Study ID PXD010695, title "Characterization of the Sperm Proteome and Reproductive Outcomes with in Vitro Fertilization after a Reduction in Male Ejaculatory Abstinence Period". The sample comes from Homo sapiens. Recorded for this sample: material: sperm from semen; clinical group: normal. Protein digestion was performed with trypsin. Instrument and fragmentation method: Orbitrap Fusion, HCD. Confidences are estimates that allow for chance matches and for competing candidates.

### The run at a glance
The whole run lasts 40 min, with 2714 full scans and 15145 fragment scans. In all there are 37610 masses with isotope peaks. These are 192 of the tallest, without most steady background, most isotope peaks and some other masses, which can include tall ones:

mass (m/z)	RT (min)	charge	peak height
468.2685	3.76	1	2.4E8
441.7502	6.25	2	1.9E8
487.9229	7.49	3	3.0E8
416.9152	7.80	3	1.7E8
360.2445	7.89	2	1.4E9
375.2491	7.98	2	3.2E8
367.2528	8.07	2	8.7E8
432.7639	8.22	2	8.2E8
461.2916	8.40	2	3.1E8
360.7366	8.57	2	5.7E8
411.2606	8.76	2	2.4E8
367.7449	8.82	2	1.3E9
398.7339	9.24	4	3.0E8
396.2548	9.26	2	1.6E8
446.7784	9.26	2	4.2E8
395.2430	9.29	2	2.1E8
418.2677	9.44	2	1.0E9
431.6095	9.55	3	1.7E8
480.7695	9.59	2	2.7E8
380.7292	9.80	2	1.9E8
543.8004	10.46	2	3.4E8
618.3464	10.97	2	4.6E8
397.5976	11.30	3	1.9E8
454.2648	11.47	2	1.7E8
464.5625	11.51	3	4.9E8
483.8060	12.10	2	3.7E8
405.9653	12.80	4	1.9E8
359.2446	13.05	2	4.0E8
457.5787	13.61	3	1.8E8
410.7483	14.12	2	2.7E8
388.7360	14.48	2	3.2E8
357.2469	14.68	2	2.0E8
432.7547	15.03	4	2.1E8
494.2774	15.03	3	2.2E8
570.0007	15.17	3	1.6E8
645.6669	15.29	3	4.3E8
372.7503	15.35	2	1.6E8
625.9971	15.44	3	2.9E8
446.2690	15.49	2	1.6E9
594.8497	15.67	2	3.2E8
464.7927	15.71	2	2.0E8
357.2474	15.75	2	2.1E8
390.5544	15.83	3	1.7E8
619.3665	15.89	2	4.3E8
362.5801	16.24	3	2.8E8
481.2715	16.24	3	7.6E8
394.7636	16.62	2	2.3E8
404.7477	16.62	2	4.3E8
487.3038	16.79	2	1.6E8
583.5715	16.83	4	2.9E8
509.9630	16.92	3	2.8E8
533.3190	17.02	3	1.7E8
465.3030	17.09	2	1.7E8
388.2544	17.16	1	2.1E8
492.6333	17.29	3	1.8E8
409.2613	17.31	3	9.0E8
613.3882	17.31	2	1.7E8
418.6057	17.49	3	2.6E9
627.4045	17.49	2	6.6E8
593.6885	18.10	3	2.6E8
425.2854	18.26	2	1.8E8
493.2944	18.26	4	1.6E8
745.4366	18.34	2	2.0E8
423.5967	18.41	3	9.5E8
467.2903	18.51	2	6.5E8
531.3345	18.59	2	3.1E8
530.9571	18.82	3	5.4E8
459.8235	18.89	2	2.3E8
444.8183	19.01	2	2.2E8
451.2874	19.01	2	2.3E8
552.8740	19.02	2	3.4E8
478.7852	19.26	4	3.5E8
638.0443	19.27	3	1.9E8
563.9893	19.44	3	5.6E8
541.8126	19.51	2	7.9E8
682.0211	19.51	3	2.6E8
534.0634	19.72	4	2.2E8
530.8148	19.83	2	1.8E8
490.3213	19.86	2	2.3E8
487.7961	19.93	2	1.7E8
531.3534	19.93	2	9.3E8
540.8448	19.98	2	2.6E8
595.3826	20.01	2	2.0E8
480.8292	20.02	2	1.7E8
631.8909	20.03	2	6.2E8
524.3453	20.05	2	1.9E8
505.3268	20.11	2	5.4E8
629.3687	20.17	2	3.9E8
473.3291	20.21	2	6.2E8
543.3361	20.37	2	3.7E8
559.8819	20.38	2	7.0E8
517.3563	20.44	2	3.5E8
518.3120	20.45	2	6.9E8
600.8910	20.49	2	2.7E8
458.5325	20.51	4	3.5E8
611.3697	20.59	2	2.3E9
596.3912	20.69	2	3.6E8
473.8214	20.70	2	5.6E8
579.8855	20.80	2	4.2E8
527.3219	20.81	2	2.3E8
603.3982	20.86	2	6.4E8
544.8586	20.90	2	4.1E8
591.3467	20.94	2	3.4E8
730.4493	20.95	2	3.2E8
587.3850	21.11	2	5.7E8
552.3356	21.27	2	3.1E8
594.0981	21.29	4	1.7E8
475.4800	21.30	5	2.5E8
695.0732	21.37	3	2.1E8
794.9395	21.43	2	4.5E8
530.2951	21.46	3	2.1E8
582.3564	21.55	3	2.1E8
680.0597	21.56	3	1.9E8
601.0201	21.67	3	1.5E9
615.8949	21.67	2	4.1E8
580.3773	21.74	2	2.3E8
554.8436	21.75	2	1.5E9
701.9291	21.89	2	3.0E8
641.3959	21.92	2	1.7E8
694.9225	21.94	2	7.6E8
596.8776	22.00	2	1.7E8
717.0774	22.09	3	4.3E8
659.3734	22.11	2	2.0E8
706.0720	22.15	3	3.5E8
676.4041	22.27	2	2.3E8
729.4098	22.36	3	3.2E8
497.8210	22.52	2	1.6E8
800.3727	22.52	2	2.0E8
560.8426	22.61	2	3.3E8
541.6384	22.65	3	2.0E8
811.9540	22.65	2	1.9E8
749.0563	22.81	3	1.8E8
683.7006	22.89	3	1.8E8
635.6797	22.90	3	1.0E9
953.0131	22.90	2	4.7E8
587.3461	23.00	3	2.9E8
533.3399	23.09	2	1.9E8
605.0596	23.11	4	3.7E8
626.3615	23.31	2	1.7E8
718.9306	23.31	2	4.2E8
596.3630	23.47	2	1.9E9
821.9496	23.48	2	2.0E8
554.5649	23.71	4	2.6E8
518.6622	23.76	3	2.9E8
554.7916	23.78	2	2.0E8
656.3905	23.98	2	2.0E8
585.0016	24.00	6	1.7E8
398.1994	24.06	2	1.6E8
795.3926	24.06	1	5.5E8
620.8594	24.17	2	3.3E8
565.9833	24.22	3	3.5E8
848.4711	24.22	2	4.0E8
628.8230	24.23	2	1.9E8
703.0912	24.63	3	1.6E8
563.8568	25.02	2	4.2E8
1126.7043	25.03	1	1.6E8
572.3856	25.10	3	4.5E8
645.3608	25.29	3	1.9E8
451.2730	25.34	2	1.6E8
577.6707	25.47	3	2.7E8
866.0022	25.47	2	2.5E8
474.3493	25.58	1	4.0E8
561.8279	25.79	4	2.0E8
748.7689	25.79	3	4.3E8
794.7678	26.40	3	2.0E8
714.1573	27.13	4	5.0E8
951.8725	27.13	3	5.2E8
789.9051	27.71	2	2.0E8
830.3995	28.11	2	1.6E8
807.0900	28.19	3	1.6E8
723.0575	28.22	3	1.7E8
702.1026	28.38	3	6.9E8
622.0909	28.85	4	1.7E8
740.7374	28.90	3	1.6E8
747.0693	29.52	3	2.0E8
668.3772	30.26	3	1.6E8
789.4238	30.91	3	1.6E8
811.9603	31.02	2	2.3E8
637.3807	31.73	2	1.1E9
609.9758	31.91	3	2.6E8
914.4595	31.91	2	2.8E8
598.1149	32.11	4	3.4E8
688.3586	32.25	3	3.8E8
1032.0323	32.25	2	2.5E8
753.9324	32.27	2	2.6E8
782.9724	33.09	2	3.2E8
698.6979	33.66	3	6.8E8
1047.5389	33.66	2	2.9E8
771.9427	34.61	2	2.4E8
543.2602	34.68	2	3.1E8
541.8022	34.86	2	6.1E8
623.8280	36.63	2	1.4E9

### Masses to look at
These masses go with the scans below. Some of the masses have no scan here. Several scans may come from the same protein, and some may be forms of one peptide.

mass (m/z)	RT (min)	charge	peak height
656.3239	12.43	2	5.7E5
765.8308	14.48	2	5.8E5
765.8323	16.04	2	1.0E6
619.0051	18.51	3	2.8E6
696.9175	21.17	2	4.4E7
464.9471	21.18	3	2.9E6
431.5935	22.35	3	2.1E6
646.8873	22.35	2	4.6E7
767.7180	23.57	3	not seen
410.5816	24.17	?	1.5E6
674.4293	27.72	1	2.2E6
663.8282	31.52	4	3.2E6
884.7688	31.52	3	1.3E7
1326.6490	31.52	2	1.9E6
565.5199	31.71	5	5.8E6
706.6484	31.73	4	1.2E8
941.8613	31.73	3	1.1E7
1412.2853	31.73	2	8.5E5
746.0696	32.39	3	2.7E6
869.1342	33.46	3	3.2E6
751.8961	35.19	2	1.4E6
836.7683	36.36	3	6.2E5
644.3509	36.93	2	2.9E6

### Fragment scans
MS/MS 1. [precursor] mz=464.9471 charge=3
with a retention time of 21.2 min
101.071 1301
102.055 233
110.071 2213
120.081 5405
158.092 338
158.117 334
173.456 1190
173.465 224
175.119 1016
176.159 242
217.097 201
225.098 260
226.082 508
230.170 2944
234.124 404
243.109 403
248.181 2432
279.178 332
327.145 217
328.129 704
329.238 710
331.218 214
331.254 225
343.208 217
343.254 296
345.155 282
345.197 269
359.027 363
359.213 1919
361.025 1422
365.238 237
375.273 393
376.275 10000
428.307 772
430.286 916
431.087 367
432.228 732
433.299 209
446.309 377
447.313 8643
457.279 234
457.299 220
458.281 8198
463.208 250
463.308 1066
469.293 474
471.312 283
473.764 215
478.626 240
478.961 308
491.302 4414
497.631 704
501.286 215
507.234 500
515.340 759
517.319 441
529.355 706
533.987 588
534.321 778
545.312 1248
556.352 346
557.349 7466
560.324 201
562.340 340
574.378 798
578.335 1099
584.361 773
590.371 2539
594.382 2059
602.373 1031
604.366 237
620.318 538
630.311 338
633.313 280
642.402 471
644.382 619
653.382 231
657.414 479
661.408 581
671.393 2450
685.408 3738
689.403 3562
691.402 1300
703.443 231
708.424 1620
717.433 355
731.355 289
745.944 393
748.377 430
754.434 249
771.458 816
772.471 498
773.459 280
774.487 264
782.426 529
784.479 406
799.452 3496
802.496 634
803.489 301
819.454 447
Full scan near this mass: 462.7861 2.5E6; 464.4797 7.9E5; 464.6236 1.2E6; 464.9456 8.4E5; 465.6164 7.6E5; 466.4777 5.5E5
Leading candidate: (+229.16)-EVVQNFAK(+229.16) [99%]
Source protein: Coactosin-like protein (COTL1, Q14019)
Interpreted peaks: 376.275 y1; 447.313 y2; 594.382 y3; 708.424 y4; 359.213 b1; 458.281 b2; 557.349 b3; 685.408 b4; 799.452 b5; 691.402 y4-NH3; 819.454 y5-NH3; 782.426 b5-NH3; 331.218 a1; 430.286 a2; 529.355 a3; 657.414 a4; 771.458 a5; 243.109 internal-QN; 101.071 imm(Q); 102.055 imm(E); 120.081 imm(F); 230.170 cleaved tag

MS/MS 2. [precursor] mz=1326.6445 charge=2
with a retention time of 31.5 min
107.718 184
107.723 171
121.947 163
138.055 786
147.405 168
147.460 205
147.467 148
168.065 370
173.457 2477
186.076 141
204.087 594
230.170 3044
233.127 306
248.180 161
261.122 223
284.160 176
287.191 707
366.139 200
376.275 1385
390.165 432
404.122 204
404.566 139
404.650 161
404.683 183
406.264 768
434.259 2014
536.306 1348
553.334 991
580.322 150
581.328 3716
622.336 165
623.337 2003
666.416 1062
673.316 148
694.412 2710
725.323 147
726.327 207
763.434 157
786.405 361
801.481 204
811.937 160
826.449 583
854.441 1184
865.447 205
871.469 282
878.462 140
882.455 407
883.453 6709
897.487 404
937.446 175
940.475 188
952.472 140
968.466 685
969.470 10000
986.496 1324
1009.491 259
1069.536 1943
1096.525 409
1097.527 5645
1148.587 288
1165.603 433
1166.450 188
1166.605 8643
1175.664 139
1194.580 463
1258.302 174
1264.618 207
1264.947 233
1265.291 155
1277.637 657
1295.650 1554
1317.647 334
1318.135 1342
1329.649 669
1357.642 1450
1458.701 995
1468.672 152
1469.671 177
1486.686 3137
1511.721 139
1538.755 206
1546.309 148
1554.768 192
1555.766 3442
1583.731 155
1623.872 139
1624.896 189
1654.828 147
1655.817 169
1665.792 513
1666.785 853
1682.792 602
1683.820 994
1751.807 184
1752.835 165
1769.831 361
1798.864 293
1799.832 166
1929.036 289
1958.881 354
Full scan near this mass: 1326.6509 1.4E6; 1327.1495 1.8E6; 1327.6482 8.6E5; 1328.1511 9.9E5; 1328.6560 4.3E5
Leading candidate: (+229.16)-GFFIC(+57.02)DQPYEPVSPYSC(+57.02)K(+229.16) [99%]
Source protein: Bifunctional glutamate/proline--tRNA ligase (EPRS1, P07814)
Interpreted peaks: 376.275 y1; 536.306 y2; 623.337 y3; 786.405 y4; 883.453 y5; 1166.605 y8; 1295.650 y9; 1458.701 y10; 1555.766 y11; 1683.820 y12; 1798.864 y13; 1958.881 y14; 287.191 b1; 434.259 b2; 581.328 b3; 694.412 b4; 854.441 b5; 969.470 b6; 1097.527 b7; 1194.580 b8; 1357.642 b9; 1486.686 b10; 1583.731 b11; 1682.792 b12; 1769.831 b13; 865.447 y5-H2O; 952.472 y6-H2O; 1148.587 y8-H2O; 1277.637 y9-H2O; 1666.785 y12-NH3; 1468.672 b10-H2O; 1469.671 b10-NH3; 1665.792 b12-NH3; 406.264 a2; 553.334 a3; 666.416 a4; 826.449 a5; 1069.536 a7; 1329.649 a9; 1317.647 parent-H2O++; 1318.135 parent-NH3++; 233.127 internal-PY-CO; 261.122 internal-PY; 284.160 internal-PVS; 390.165 internal-PYE; 404.122 internal-C(+57.02)DQ; 673.316 internal-PYEPVS; 230.170 cleaved tag

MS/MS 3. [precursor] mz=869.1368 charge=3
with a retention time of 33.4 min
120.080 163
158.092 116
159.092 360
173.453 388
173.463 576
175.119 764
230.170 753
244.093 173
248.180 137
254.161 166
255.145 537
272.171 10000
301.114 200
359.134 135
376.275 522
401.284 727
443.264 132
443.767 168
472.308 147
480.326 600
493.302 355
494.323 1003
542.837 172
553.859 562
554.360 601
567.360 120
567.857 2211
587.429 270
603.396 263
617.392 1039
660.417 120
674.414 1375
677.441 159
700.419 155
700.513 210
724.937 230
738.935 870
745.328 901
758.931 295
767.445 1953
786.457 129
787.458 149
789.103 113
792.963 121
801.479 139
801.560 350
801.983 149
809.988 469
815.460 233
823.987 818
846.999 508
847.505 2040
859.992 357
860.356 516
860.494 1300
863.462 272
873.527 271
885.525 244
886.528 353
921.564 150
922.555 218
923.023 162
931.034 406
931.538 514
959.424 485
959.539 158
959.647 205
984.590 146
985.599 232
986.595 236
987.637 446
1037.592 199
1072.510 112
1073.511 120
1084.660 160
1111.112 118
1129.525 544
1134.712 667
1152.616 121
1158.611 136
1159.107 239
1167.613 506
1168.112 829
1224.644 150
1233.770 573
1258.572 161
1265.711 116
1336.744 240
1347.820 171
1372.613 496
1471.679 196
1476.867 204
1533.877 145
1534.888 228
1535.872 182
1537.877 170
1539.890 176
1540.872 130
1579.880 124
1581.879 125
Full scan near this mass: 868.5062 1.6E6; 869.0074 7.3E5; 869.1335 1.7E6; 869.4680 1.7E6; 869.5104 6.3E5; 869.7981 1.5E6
Leading candidate: (+229.16)-K(+229.16)LTWFVNEGLVDGWDDPR [99%]
Source protein: Bifunctional glutamate/proline--tRNA ligase (EPRS1, P07814)
Interpreted peaks: 175.119 y1; 272.171 y2; 745.328 y6; 860.356 y7; 959.424 y8; 1072.510 y9; 1129.525 y10; 1258.572 y11; 1372.613 y12; 1471.679 y13; 587.429 b1; 700.513 b2; 801.560 b3; 401.284 b3++; 987.637 b4; 494.323 b4++; 1134.712 b5; 567.857 b5++; 1233.770 b6; 617.392 b6++; 1347.820 b7; 674.414 b7++; 1476.867 b8; 738.935 b8++; 1533.877 b9; 767.445 b9++; 823.987 b10++; 873.527 b11++; 931.034 b12++; 959.539 b13++; 1167.613 b16++; 158.092 y1-NH3; 254.161 y2-H2O; 255.145 y2-NH3; 758.931 b9-NH3++; 1158.611 b16-H2O++; 1159.107 b16-NH3++; 959.647 a4; 863.462 parent-NH3+++; 244.093 internal-NE; 301.114 internal-NEG; 359.134 internal-DGW; 120.080 imm(F); 159.092 imm(W); 230.170 cleaved tag; 931.538 b12++ isotope; 1073.511 y9 isotope; 1168.112 b16++ isotope; 1534.888 b9 isotope

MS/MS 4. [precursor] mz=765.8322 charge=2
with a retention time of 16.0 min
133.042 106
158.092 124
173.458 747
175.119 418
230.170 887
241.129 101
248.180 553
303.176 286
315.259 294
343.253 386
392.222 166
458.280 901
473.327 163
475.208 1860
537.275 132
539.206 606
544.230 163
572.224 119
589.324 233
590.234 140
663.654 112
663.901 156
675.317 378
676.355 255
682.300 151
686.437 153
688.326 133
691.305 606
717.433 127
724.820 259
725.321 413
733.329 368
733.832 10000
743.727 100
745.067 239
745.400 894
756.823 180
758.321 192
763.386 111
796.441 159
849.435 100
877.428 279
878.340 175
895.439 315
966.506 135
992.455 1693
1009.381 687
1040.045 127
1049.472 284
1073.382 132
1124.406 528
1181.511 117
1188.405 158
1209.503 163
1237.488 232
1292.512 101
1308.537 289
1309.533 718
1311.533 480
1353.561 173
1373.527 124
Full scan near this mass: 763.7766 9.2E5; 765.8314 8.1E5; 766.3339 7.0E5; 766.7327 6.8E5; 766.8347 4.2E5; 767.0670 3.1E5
Leading candidate: (+229.16)-IDMSSNN(+0.98)GC(+57.02)M(+15.99)R [99%]
Source protein: Bifunctional glutamate/proline--tRNA ligase (EPRS1, P07814)
Interpreted peaks: 175.119 y1; 539.206 y4; 1073.382 y9; 1188.405 y10; 343.253 b1; 458.280 b2; 589.324 b3; 676.355 b4; 763.386 b5; 877.428 b6; 992.455 b7; 1049.472 b8; 1209.503 b9; 158.092 y1-NH3; 475.208 y4-CH4SO; 590.234 y5-CH4SO; 878.340 y8-CH4SO; 1009.381 y9-CH4SO; 1124.406 y10-CH4SO; 315.259 a1; 849.435 a6; 1181.511 a9; 733.832 parent-CH4SO++; 756.823 parent-H2O++; 133.042 imm(C(cam)); 230.170 cleaved tag

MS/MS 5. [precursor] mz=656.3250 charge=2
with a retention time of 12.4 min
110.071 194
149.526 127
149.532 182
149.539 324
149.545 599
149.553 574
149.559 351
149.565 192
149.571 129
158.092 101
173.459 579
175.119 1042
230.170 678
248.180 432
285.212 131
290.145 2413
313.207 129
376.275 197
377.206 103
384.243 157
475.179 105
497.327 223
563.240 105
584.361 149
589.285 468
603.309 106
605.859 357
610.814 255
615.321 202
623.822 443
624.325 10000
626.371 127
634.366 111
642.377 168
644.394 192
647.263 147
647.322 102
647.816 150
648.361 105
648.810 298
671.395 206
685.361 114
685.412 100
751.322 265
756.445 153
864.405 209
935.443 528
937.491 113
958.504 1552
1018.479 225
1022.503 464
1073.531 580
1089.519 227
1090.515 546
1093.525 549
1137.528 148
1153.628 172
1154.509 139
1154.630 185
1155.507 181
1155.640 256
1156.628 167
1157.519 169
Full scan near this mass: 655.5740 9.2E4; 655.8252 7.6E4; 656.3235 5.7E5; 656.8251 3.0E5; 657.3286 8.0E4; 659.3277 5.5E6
Leading candidate: (+229.16)-M(+15.99)ALSTASDDR [99%]
Source protein: Glypican-1 (GPC1, P35052)
Interpreted peaks: 175.119 y1; 290.145 y2; 563.240 y5; 751.322 y7; 864.405 y8; 935.443 y9; 377.206 b1; 648.361 b4; 1022.503 b8; 1137.528 b9; 158.092 y1-NH3; 475.179 y4-NH3; 647.263 y6-NH3; 384.243 b2-CH4SO; 497.327 b3-CH4SO; 584.361 b4-CH4SO; 685.412 b5-CH4SO; 756.445 b6-CH4SO; 958.504 b8-CH4SO; 1073.531 b9-CH4SO; 624.325 parent-CH4SO++; 647.322 parent-H2O++; 647.816 parent-NH3++; 230.170 cleaved tag

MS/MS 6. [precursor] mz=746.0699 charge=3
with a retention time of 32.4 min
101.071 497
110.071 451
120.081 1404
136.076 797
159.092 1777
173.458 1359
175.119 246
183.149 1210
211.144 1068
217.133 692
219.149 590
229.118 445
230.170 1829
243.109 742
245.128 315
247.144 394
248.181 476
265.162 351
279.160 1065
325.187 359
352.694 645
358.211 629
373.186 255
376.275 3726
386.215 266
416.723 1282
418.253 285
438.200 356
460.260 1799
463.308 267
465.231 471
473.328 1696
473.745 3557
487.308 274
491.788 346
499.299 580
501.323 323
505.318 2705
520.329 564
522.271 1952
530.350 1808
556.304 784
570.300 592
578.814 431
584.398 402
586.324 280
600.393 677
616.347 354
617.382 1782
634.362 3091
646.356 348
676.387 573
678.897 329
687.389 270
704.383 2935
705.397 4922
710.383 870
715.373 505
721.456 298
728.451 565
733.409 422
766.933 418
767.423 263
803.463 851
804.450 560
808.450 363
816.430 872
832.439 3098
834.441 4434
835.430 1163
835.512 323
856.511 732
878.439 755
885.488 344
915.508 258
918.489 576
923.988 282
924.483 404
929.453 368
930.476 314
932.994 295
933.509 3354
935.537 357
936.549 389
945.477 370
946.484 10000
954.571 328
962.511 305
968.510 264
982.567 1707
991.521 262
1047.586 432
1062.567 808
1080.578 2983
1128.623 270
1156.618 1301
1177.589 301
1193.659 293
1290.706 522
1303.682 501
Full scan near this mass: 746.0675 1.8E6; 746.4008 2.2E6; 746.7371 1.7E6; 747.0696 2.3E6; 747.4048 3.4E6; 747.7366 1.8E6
Leading candidate: (+229.16)-ETPFQNPLFVEAEEK(+229.16) [99%]
Source protein: Arrestin domain-containing protein 5 (ARRDC5, A6NEK1)
Interpreted peaks: 376.275 y1; 505.318 y2; 634.362 y3; 705.397 y4; 834.441 y5; 933.509 y6; 1080.578 y7; 1193.659 y8; 1290.706 y9; 460.260 b2; 704.383 b4; 832.439 b5; 946.484 b6; 1156.618 b8; 1303.682 b9; 487.308 y2-H2O; 616.347 y3-H2O; 687.389 y4-H2O; 816.430 y5-H2O; 1062.567 y7-H2O; 929.453 b6-NH3; 676.387 a4; 804.450 a5; 918.489 a6; 1128.623 a8; 183.149 internal-PL-CO; 211.144 internal-PL; 217.133 internal-PF-CO; 219.149 internal-FV-CO; 229.118 internal-VE; 243.109 internal-QN; 245.128 internal-PF; 247.144 internal-FV; 325.187 internal-NPL; 358.211 internal-PLF; 373.186 internal-PFQ; 586.324 internal-PLFVE; 101.071 imm(Q); 120.081 imm(F); 230.170 cleaved tag

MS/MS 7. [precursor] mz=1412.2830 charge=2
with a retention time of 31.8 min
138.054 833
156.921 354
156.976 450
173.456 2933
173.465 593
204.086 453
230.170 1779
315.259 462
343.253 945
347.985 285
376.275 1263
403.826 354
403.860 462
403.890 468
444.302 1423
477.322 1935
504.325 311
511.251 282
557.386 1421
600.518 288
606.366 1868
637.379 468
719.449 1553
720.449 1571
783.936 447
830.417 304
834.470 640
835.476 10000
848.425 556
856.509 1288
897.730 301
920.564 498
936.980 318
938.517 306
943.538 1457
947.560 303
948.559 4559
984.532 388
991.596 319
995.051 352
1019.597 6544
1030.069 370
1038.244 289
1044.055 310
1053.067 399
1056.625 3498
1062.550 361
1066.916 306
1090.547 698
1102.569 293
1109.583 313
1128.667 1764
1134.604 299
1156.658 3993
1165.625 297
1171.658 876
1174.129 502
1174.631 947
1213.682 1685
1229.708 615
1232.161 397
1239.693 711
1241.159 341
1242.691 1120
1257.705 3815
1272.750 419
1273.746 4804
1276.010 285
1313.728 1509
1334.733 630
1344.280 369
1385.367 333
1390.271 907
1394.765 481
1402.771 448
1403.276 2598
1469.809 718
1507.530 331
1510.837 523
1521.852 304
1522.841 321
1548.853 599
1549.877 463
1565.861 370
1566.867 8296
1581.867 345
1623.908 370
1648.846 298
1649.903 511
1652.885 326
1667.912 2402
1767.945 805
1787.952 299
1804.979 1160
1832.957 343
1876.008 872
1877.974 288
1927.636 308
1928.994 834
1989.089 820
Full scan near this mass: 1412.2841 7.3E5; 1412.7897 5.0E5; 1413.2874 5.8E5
Leading candidate: (+229.16)-LTLYDIAHTPGVAADLSHIETK(+229.16) [99%]
Source protein: Malate dehydrogenase, mitochondrial (MDH2, P40926)
Interpreted peaks: 376.275 y1; 477.322 y2; 606.366 y3; 719.449 y4; 856.509 y5; 943.538 y6; 1056.625 y7; 1171.658 y8; 1242.691 y9; 1313.728 y10; 1469.809 y12; 1566.867 y13; 783.936 y13++; 1667.912 y14; 834.470 y14++; 1804.979 y15; 1876.008 y16; 938.517 y16++; 1989.089 y17; 995.051 y17++; 1241.159 y21++; 343.253 b1; 444.302 b2; 557.386 b3; 720.449 b4; 835.476 b5; 948.559 b6; 1019.597 b7; 1156.658 b8; 1257.705 b9; 1510.837 b12; 1581.867 b13; 1767.945 b15; 984.532 b17++; 1053.067 b18++; 1174.129 b20++; 1548.853 y13-H2O; 1649.903 y14-H2O; 1787.952 y15-NH3; 1232.161 y21-H2O++; 1239.693 b9-H2O; 1044.055 b18-H2O++; 315.259 a1; 920.564 a6; 991.596 a7; 1128.667 a8; 1229.708 a9; 1403.276 parent-H2O++; 511.251 internal-PGVAAD; 230.170 cleaved tag; 1174.631 b20++ isotope

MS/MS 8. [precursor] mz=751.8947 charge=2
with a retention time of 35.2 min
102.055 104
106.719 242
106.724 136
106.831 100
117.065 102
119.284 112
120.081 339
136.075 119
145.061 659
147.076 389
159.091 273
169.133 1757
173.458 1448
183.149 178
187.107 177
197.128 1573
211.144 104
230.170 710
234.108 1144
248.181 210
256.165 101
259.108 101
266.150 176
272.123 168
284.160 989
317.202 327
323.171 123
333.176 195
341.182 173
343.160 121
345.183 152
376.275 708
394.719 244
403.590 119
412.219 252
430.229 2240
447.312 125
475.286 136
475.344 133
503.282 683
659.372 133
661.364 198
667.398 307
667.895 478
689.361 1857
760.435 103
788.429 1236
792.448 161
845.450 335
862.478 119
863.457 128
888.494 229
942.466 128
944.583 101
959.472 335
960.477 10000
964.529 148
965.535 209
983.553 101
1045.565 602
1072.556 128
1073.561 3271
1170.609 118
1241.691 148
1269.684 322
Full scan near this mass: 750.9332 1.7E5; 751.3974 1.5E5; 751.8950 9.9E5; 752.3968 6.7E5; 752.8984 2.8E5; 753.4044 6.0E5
Leading candidate: (+229.16)-SWWVGDIPVSGA [99%]
Source protein: Izumo sperm-egg fusion protein 4 (IZUMO4, Q1ZYL8)
Interpreted peaks: 147.076 y2; 234.108 y3; 333.176 y4; 430.229 y5; 317.202 b1; 503.282 b2; 689.361 b3; 788.429 b4; 845.450 b5; 960.477 b6; 1073.561 b7; 1170.609 b8; 1269.684 b9; 412.219 y5-H2O; 942.466 b6-H2O; 475.286 a2; 661.364 a3; 760.435 a4; 1045.565 a7; 1241.691 a9; 117.065 internal-SG-CO; 145.061 internal-SG; 169.133 internal-PV-CO; 183.149 internal-IP-CO; 187.107 internal-VS; 197.128 internal-PV; 211.144 internal-IP; 266.150 internal-PVS-H2O; 272.123 internal-VGD; 284.160 internal-PVS; 341.182 internal-PVSG; 159.091 imm(W); 230.170 cleaved tag

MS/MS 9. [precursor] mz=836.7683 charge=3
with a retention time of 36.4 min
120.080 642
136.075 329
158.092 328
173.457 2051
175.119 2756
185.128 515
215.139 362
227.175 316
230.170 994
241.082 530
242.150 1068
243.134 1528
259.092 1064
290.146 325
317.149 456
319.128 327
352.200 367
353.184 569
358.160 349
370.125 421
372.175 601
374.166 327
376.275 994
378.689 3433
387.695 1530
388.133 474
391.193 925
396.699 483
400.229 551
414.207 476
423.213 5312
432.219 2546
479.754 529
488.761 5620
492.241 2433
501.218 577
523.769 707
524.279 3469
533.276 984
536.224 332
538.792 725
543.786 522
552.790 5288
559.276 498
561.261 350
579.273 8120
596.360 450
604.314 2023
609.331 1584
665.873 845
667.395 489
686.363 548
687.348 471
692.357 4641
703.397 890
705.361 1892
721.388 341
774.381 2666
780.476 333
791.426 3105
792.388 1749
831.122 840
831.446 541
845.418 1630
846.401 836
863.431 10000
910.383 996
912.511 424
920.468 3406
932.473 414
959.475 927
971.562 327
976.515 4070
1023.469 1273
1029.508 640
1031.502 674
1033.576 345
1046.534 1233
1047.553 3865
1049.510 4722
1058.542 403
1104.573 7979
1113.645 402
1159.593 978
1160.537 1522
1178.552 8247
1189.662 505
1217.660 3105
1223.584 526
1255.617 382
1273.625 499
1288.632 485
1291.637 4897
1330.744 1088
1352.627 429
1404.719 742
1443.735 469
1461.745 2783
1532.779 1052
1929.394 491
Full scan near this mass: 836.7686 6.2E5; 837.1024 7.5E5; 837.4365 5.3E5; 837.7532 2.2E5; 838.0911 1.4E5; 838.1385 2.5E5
Leading candidate: (+229.16)-SSEATSALAGLLEEEVLSTTDR [99%]
Source protein: WD repeat-containing protein 35 (WDR35, Q9P2L0)
Interpreted peaks: 175.119 y1; 290.146 y2; 391.193 y3; 492.241 y4; 579.273 y5; 692.357 y6; 791.426 y7; 920.468 y8; 1049.510 y9; 1178.552 y10; 1291.637 y11; 1404.719 y12; 1461.745 y13; 1532.779 y14; 533.276 b3; 604.314 b4; 705.361 b5; 792.388 b6; 863.431 b7; 976.515 b8; 1047.553 b9; 1104.573 b10; 1217.660 b11; 1330.744 b12; 158.092 y1-NH3; 374.166 y3-NH3; 561.261 y5-H2O; 1031.502 y9-H2O; 1160.537 y10-H2O; 1273.625 y11-H2O; 1443.735 y13-H2O; 687.348 b5-H2O; 774.381 b6-H2O; 845.418 b7-H2O; 1189.662 a11; 185.128 internal-AL; 215.139 internal-LE-CO; 227.175 internal-LL; 241.082 internal-EE-H2O; 242.150 internal-LAG; 243.134 internal-LE; 259.092 internal-EE; 358.160 internal-EEV; 370.125 internal-EEE-H2O; 372.175 internal-LEE; 388.133 internal-EEE; 501.218 internal-LEEE; 230.170 cleaved tag

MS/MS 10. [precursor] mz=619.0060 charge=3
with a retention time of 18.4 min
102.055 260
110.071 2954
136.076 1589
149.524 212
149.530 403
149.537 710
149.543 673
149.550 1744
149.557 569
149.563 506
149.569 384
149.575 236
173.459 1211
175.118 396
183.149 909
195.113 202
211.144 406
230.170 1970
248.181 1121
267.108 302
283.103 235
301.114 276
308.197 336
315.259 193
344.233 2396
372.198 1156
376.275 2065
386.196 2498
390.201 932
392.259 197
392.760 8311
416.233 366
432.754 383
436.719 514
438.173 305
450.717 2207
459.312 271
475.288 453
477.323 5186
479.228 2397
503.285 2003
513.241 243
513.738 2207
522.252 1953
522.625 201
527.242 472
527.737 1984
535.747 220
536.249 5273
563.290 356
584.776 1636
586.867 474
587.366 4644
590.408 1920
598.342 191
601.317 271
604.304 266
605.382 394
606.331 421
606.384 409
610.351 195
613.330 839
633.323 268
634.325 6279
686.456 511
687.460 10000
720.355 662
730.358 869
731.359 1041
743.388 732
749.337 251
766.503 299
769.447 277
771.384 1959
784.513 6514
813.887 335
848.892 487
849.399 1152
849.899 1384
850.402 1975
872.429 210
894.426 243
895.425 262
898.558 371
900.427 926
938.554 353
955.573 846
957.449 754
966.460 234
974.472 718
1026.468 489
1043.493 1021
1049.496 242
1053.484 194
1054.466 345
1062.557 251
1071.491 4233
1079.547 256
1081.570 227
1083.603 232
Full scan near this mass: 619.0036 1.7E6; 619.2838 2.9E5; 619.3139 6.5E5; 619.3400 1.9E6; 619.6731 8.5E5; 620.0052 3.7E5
Leading candidate: (+229.16)-C(+57.02)IMHEGNPPITK(+229.16) [99%]
Source protein: Disintegrin and metalloproteinase domain-containing protein 29 (ADAM29, Q9UKF5)
Interpreted peaks: 376.275 y1; 477.323 y2; 590.408 y3; 687.460 y4; 344.233 y4++; 784.513 y5; 392.760 y5++; 898.558 y6; 955.573 y7; 390.201 b1; 503.285 b2; 634.325 b3; 771.384 b4; 386.196 b4++; 900.427 b5; 450.717 b5++; 957.449 b6; 479.228 b6++; 1071.491 b7; 536.249 b7++; 584.776 b8++; 459.312 y2-H2O; 766.503 y5-H2O; 938.554 y7-NH3; 1053.484 b7-H2O; 1054.466 b7-NH3; 527.242 b7-H2O++; 527.737 b7-NH3++; 731.359 b11-H2O++; 475.288 a2; 606.331 a3; 743.388 a4; 872.429 a5; 1043.493 a7; 613.330 parent-NH3+++; 183.149 internal-PI-CO; 195.113 internal-PP; 211.144 internal-PI; 267.108 internal-HE; 283.103 internal-EGN-H2O; 301.114 internal-EGN; 308.197 internal-PPI; 438.173 internal-HEGN; 102.055 imm(E); 110.071 imm(H); 230.170 cleaved tag

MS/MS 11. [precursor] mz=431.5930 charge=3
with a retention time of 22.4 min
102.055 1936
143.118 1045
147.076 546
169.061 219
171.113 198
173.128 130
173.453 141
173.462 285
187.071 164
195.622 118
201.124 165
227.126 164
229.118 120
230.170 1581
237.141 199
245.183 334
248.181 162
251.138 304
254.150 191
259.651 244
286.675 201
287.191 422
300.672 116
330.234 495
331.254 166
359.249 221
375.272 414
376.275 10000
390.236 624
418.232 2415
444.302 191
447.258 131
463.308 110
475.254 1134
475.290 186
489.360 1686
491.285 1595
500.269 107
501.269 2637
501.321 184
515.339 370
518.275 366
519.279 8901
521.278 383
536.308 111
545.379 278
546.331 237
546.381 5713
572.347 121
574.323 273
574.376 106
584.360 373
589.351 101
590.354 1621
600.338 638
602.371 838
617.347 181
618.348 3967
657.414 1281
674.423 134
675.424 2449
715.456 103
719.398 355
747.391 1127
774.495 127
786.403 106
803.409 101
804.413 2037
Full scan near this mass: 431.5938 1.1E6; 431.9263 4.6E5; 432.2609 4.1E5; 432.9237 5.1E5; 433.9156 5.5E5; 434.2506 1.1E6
Leading candidate: (+229.16)-GMTVEGLK(+229.16) [99%]
Source protein: Bifunctional glutamate/proline--tRNA ligase (EPRS1, P07814)
Interpreted peaks: 376.275 y1; 489.360 y2; 245.183 y2++; 546.381 y3; 675.424 y4; 774.495 y5; 287.191 b1; 418.232 b2; 519.279 b3; 618.348 b4; 747.391 b5; 804.413 b6; 359.249 y1-NH3; 657.414 y4-H2O; 501.269 b3-H2O; 600.338 b4-H2O; 786.403 b6-H2O; 390.236 a2; 491.285 a3; 590.354 a4; 719.398 a5; 143.118 internal-GL-CO; 169.061 internal-EG-H2O; 171.113 internal-GL; 173.128 internal-TV-CO; 187.071 internal-EG; 201.124 internal-TV; 229.118 internal-VE; 102.055 imm(E); 230.170 cleaved tag

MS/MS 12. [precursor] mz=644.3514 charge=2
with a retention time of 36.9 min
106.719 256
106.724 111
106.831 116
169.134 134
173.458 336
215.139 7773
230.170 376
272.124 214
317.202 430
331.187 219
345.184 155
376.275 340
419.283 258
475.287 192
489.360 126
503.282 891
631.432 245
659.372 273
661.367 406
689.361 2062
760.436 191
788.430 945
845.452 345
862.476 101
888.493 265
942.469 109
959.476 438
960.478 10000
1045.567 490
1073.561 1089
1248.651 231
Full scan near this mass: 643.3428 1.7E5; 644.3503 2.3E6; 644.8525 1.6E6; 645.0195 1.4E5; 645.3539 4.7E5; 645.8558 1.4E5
Against scan 8, this peptide measures about 215.09 Da lighter. Shared peaks include that scan's b1, b2, b3, b4, b5, b6 and b7. Shifted by that mass: that scan's y5 to 215.139 (y2 here).
Leading candidate: (+229.16)-SWWVGDIPV [99%]
Source protein: Izumo sperm-egg fusion protein 4 (IZUMO4, Q1ZYL8)
Interpreted peaks: 215.139 y2; 317.202 b1; 503.282 b2; 689.361 b3; 788.430 b4; 845.452 b5; 960.478 b6; 1073.561 b7; 942.469 b6-H2O; 475.287 a2; 661.367 a3; 760.436 a4; 1045.567 a7; 272.124 internal-VGD; 230.170 cleaved tag

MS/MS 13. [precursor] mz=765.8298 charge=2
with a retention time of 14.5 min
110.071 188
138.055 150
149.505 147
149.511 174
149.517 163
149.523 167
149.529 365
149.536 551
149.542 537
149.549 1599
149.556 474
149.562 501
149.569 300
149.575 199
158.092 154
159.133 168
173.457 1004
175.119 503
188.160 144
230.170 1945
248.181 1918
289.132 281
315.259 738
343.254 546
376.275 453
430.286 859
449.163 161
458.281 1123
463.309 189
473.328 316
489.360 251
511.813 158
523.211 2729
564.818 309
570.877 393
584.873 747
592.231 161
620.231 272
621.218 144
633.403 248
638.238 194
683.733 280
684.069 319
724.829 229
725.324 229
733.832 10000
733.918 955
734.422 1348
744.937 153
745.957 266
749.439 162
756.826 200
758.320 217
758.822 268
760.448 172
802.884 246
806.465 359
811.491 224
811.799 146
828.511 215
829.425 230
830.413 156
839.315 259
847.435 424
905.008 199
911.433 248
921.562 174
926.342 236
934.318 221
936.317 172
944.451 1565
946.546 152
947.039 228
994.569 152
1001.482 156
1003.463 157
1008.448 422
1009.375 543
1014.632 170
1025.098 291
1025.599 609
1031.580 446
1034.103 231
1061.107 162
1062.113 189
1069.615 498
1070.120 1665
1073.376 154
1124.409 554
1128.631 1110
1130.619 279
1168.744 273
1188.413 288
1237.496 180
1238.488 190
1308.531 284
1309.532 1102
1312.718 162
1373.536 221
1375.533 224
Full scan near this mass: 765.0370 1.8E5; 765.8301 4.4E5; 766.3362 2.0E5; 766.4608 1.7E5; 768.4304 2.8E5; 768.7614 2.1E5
Same precursor as scan 4, but 2 min earlier. A modification may sit on another residue here, which would move the fragments between the two sites. Shared peaks include that scan's b1, b2, y1, y9 and y10.
Leading candidate: (+229.16)-IDM(+15.99)SSNN(+0.98)GC(+57.02)MR [99%]
Source protein: Bifunctional glutamate/proline--tRNA ligase (EPRS1, P07814)
Interpreted peaks: 175.119 y1; 523.211 y4; 638.238 y5; 839.315 y7; 926.342 y8; 1073.376 y9; 1188.413 y10; 343.254 b1; 458.281 b2; 1008.448 b7; 158.092 y1-NH3; 289.132 y2-NH3; 449.163 y3-NH3; 1124.409 y10-CH4SO; 829.425 b6-CH4SO; 944.451 b7-CH4SO; 315.259 a1; 430.286 a2; 733.832 parent-CH4SO++; 756.826 parent-H2O++; 230.170 cleaved tag

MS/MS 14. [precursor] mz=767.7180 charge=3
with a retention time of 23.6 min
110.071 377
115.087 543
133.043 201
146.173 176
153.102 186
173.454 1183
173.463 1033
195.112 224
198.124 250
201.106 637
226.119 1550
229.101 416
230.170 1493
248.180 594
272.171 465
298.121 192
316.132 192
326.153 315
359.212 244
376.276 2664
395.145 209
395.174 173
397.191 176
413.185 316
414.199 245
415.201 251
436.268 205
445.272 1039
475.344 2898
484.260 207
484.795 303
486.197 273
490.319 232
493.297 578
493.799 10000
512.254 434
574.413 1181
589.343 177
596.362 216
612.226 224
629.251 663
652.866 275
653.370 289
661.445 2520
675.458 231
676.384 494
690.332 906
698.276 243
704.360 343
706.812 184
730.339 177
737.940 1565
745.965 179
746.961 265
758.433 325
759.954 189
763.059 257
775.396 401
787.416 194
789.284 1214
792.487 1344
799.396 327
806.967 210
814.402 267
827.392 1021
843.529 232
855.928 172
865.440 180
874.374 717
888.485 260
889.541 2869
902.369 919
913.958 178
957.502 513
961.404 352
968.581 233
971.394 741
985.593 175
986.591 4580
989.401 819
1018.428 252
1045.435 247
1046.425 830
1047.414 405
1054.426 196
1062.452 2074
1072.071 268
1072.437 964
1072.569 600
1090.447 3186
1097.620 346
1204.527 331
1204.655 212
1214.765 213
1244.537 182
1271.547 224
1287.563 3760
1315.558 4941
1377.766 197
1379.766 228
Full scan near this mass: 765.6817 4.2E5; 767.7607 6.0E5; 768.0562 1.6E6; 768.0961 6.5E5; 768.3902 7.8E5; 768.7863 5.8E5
Leading candidate: (+42.01)-GDREEC(+57.02)LSTPQPPMSVVK(+229.16) [99%]
Source protein: Arrestin domain-containing protein 5 (ARRDC5, A6NEK1)
Interpreted peaks: 376.276 y1; 475.344 y2; 574.413 y3; 661.445 y4; 792.487 y5; 889.541 y6; 445.272 y6++; 986.591 y7; 493.799 y7++; 629.251 b5; 789.284 b6; 395.145 b6++; 902.369 b7; 989.401 b8; 1090.447 b9; 1315.558 b11; 706.812 b12++; 436.268 y6-H2O++; 968.581 y7-H2O; 484.795 y7-H2O++; 1097.620 y8-NH3; 612.226 b5-NH3; 971.394 b8-H2O; 486.197 b8-H2O++; 1072.437 b9-H2O; 874.374 a7; 961.404 a8; 1062.452 a9; 1287.563 a11; 195.112 internal-PP; 198.124 internal-PQ-CO; 201.106 internal-PM-CO; 226.119 internal-PQ; 229.101 internal-PM; 298.121 internal-PMS-H2O; 316.132 internal-PMS; 326.153 internal-PPM; 413.185 internal-PPMS; 414.199 internal-STPQ; 415.201 internal-PMSV; 512.254 internal-PPMSV; 133.043 imm(C(cam)); 230.170 cleaved tag

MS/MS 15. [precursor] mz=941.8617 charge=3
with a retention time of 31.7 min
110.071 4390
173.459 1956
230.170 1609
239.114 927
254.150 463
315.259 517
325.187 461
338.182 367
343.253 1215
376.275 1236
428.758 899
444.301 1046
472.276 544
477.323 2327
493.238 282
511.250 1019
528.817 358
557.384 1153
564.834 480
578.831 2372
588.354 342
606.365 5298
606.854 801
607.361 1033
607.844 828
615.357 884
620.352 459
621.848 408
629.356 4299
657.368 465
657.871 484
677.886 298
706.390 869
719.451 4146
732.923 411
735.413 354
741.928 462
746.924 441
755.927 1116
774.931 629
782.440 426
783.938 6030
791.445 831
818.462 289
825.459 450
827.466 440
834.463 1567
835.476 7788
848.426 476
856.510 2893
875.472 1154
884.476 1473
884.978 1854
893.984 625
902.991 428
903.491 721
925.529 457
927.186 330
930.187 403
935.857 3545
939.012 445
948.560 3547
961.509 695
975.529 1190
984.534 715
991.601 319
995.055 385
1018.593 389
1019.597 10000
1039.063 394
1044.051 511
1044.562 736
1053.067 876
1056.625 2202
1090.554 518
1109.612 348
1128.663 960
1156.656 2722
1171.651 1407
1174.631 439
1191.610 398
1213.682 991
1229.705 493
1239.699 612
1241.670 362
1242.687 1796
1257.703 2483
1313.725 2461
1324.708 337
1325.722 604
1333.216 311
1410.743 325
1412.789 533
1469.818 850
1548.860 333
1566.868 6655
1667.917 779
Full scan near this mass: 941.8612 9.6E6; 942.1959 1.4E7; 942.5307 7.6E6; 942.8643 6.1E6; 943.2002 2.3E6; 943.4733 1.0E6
The same neutral mass as scan 7, in a different charge state and at about the same time. Shared peaks include that scan's y9, y10, y12, y13, y13++, y14, y14++ and y17++.
Leading candidate: (+229.16)-LTLYDIAHTPGVAADLSHIETK(+229.16) [99%]
Source protein: Malate dehydrogenase, mitochondrial (MDH2, P40926)
Interpreted peaks: 376.275 y1; 477.323 y2; 606.365 y3; 719.451 y4; 856.510 y5; 428.758 y5++; 472.276 y6++; 1056.625 y7; 528.817 y7++; 1171.651 y8; 1242.687 y9; 621.848 y9++; 1313.725 y10; 657.368 y10++; 1412.789 y11; 1469.818 y12; 735.413 y12++; 1566.868 y13; 783.938 y13++; 1667.917 y14; 834.463 y14++; 902.991 y15++; 995.055 y17++; 343.253 b1; 444.301 b2; 557.384 b3; 835.476 b5; 948.560 b6; 1019.597 b7; 1156.656 b8; 578.831 b8++; 1257.703 b9; 629.356 b9++; 677.886 b10++; 706.390 b11++; 755.927 b12++; 791.445 b13++; 884.476 b15++; 984.534 b17++; 1053.067 b18++; 1109.612 b19++; 588.354 y3-H2O; 925.529 y6-H2O; 1548.860 y13-H2O; 774.931 y13-H2O++; 825.459 y14-H2O++; 893.984 y15-H2O++; 1239.699 b9-H2O; 620.352 b9-H2O++; 746.924 b12-H2O++; 782.440 b13-H2O++; 875.472 b15-H2O++; 975.529 b17-H2O++; 1044.051 b18-H2O++; 315.259 a1; 991.601 a7; 1128.663 a8; 1229.705 a9; 935.857 parent-H2O+++; 239.114 internal-HT; 254.150 internal-PGV; 325.187 internal-PGVA; 338.182 internal-LSH; 511.250 internal-PGVAAD; 110.071 imm(H); 230.170 cleaved tag; 657.871 y10++ isotope; 884.978 b15++ isotope; 903.491 y15++ isotope

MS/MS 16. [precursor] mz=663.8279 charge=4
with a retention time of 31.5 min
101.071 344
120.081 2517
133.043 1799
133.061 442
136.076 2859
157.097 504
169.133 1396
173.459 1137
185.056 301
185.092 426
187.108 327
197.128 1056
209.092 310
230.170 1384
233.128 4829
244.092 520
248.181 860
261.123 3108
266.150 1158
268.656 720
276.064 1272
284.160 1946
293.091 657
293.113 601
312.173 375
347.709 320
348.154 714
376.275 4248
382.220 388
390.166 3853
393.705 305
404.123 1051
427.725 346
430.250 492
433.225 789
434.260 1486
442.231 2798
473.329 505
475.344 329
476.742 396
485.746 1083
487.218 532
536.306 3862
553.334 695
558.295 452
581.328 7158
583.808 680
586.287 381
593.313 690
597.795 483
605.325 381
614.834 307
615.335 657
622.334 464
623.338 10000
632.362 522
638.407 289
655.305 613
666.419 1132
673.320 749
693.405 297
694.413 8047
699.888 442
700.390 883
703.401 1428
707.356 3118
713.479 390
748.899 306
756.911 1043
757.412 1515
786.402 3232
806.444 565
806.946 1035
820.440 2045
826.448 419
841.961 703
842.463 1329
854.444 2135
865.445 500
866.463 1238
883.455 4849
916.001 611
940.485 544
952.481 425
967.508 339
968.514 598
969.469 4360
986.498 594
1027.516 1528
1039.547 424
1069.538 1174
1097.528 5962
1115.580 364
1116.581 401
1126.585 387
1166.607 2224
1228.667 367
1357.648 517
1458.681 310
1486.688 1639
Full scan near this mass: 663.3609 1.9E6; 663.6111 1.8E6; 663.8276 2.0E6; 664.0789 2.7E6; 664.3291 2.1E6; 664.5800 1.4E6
Same neutral mass as scan 2, in a different charge state and at about the same time. The peaks in common include scan 2's b9, b10, y1, y2, y3, y4, y5 and y8.
Leading candidate: (+229.16)-GFFIC(+57.02)DQPYEPVSPYSC(+57.02)K(+229.16) [99%]
Source protein: Bifunctional glutamate/proline--tRNA ligase (EPRS1, P07814)
Interpreted peaks: 376.275 y1; 536.306 y2; 268.656 y2++; 623.338 y3; 312.173 y3++; 786.402 y4; 393.705 y4++; 883.455 y5; 442.231 y5++; 485.746 y6++; 1166.607 y8; 583.808 y8++; 434.260 b2; 581.328 b3; 694.413 b4; 854.444 b5; 969.469 b6; 1097.528 b7; 1357.648 b9; 1486.688 b10; 605.325 y3-H2O; 865.445 y5-H2O; 433.225 y5-H2O++; 952.481 y6-H2O; 476.742 y6-H2O++; 553.334 a3; 666.419 a4; 826.448 a5; 1069.538 a7; 157.097 internal-SP-CO; 169.133 internal-PV-CO; 185.092 internal-SP; 187.108 internal-VS; 197.128 internal-PV; 233.128 internal-PY-CO; 244.092 internal-DQ; 261.123 internal-PY; 266.150 internal-PVS-H2O; 276.064 internal-C(+57.02)D; 284.160 internal-PVS; 293.113 internal-YE; 348.154 internal-SPY; 390.166 internal-PYE; 404.123 internal-C(+57.02)DQ; 487.218 internal-PYEP; 586.287 internal-PYEPV; 673.320 internal-PYEPVS; 101.071 imm(Q); 120.081 imm(F); 133.043 imm(C(cam)); 136.076 imm(Y); 230.170 cleaved tag

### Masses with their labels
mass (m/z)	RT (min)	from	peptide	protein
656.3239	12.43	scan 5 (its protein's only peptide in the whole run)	(+229.16)-M(+15.99)ALSTASDDR	GPC1 (rests on one peptide)
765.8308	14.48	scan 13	(+229.16)-IDM(+15.99)SSNN(+0.98)GC(+57.02)MR	EPRS1
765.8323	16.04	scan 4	(+229.16)-IDMSSNN(+0.98)GC(+57.02)M(+15.99)R	EPRS1
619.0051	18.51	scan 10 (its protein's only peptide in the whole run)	(+229.16)-C(+57.02)IMHEGNPPITK(+229.16)	ADAM29 (rests on one peptide)
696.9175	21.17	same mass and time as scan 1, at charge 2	(+229.16)-EVVQNFAK(+229.16)	COTL1
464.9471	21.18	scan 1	(+229.16)-EVVQNFAK(+229.16)	COTL1
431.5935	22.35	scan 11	(+229.16)-GMTVEGLK(+229.16)	EPRS1
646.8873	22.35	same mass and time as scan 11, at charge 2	(+229.16)-GMTVEGLK(+229.16)	EPRS1
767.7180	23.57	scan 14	(+42.01)-GDREEC(+57.02)LSTPQPPMSVVK(+229.16)	ARRDC5
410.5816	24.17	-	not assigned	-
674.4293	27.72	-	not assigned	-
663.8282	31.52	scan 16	(+229.16)-GFFIC(+57.02)DQPYEPVSPYSC(+57.02)K(+229.16)	EPRS1
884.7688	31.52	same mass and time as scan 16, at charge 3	(+229.16)-GFFIC(+57.02)DQPYEPVSPYSC(+57.02)K(+229.16)	EPRS1
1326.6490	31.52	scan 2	(+229.16)-GFFIC(+57.02)DQPYEPVSPYSC(+57.02)K(+229.16)	EPRS1
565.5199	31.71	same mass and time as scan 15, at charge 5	(+229.16)-LTLYDIAHTPGVAADLSHIETK(+229.16)	MDH2
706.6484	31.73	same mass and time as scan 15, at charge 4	(+229.16)-LTLYDIAHTPGVAADLSHIETK(+229.16)	MDH2
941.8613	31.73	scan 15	(+229.16)-LTLYDIAHTPGVAADLSHIETK(+229.16)	MDH2
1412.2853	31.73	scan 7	(+229.16)-LTLYDIAHTPGVAADLSHIETK(+229.16)	MDH2
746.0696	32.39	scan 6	(+229.16)-ETPFQNPLFVEAEEK(+229.16)	ARRDC5
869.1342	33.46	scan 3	(+229.16)-K(+229.16)LTWFVNEGLVDGWDDPR	EPRS1
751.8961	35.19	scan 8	(+229.16)-SWWVGDIPVSGA	IZUMO4
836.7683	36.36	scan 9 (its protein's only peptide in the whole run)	(+229.16)-SSEATSALAGLLEEEVLSTTDR	WDR35 (rests on one peptide)
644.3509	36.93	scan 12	(+229.16)-SWWVGDIPV	IZUMO4

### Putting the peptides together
- Scans 2, 3, 4, 11, 13 and 16: 4 peptides of Bifunctional glutamate/proline--tRNA ligase (EPRS1, P07814). These scans cover residues 342-352, 437-454, 465-472 and 676-693 of its 1512 residues.
- Scans 6 and 14: 2 peptides of Arrestin domain-containing protein 5 (ARRDC5, A6NEK1). These scans cover residues 2-19 and 163-177 of its 342 residues.
- Scans 8 and 12: 2 peptides of Izumo sperm-egg fusion protein 4 (IZUMO4, Q1ZYL8). These scans cover residues 40-51 of its 232 residues.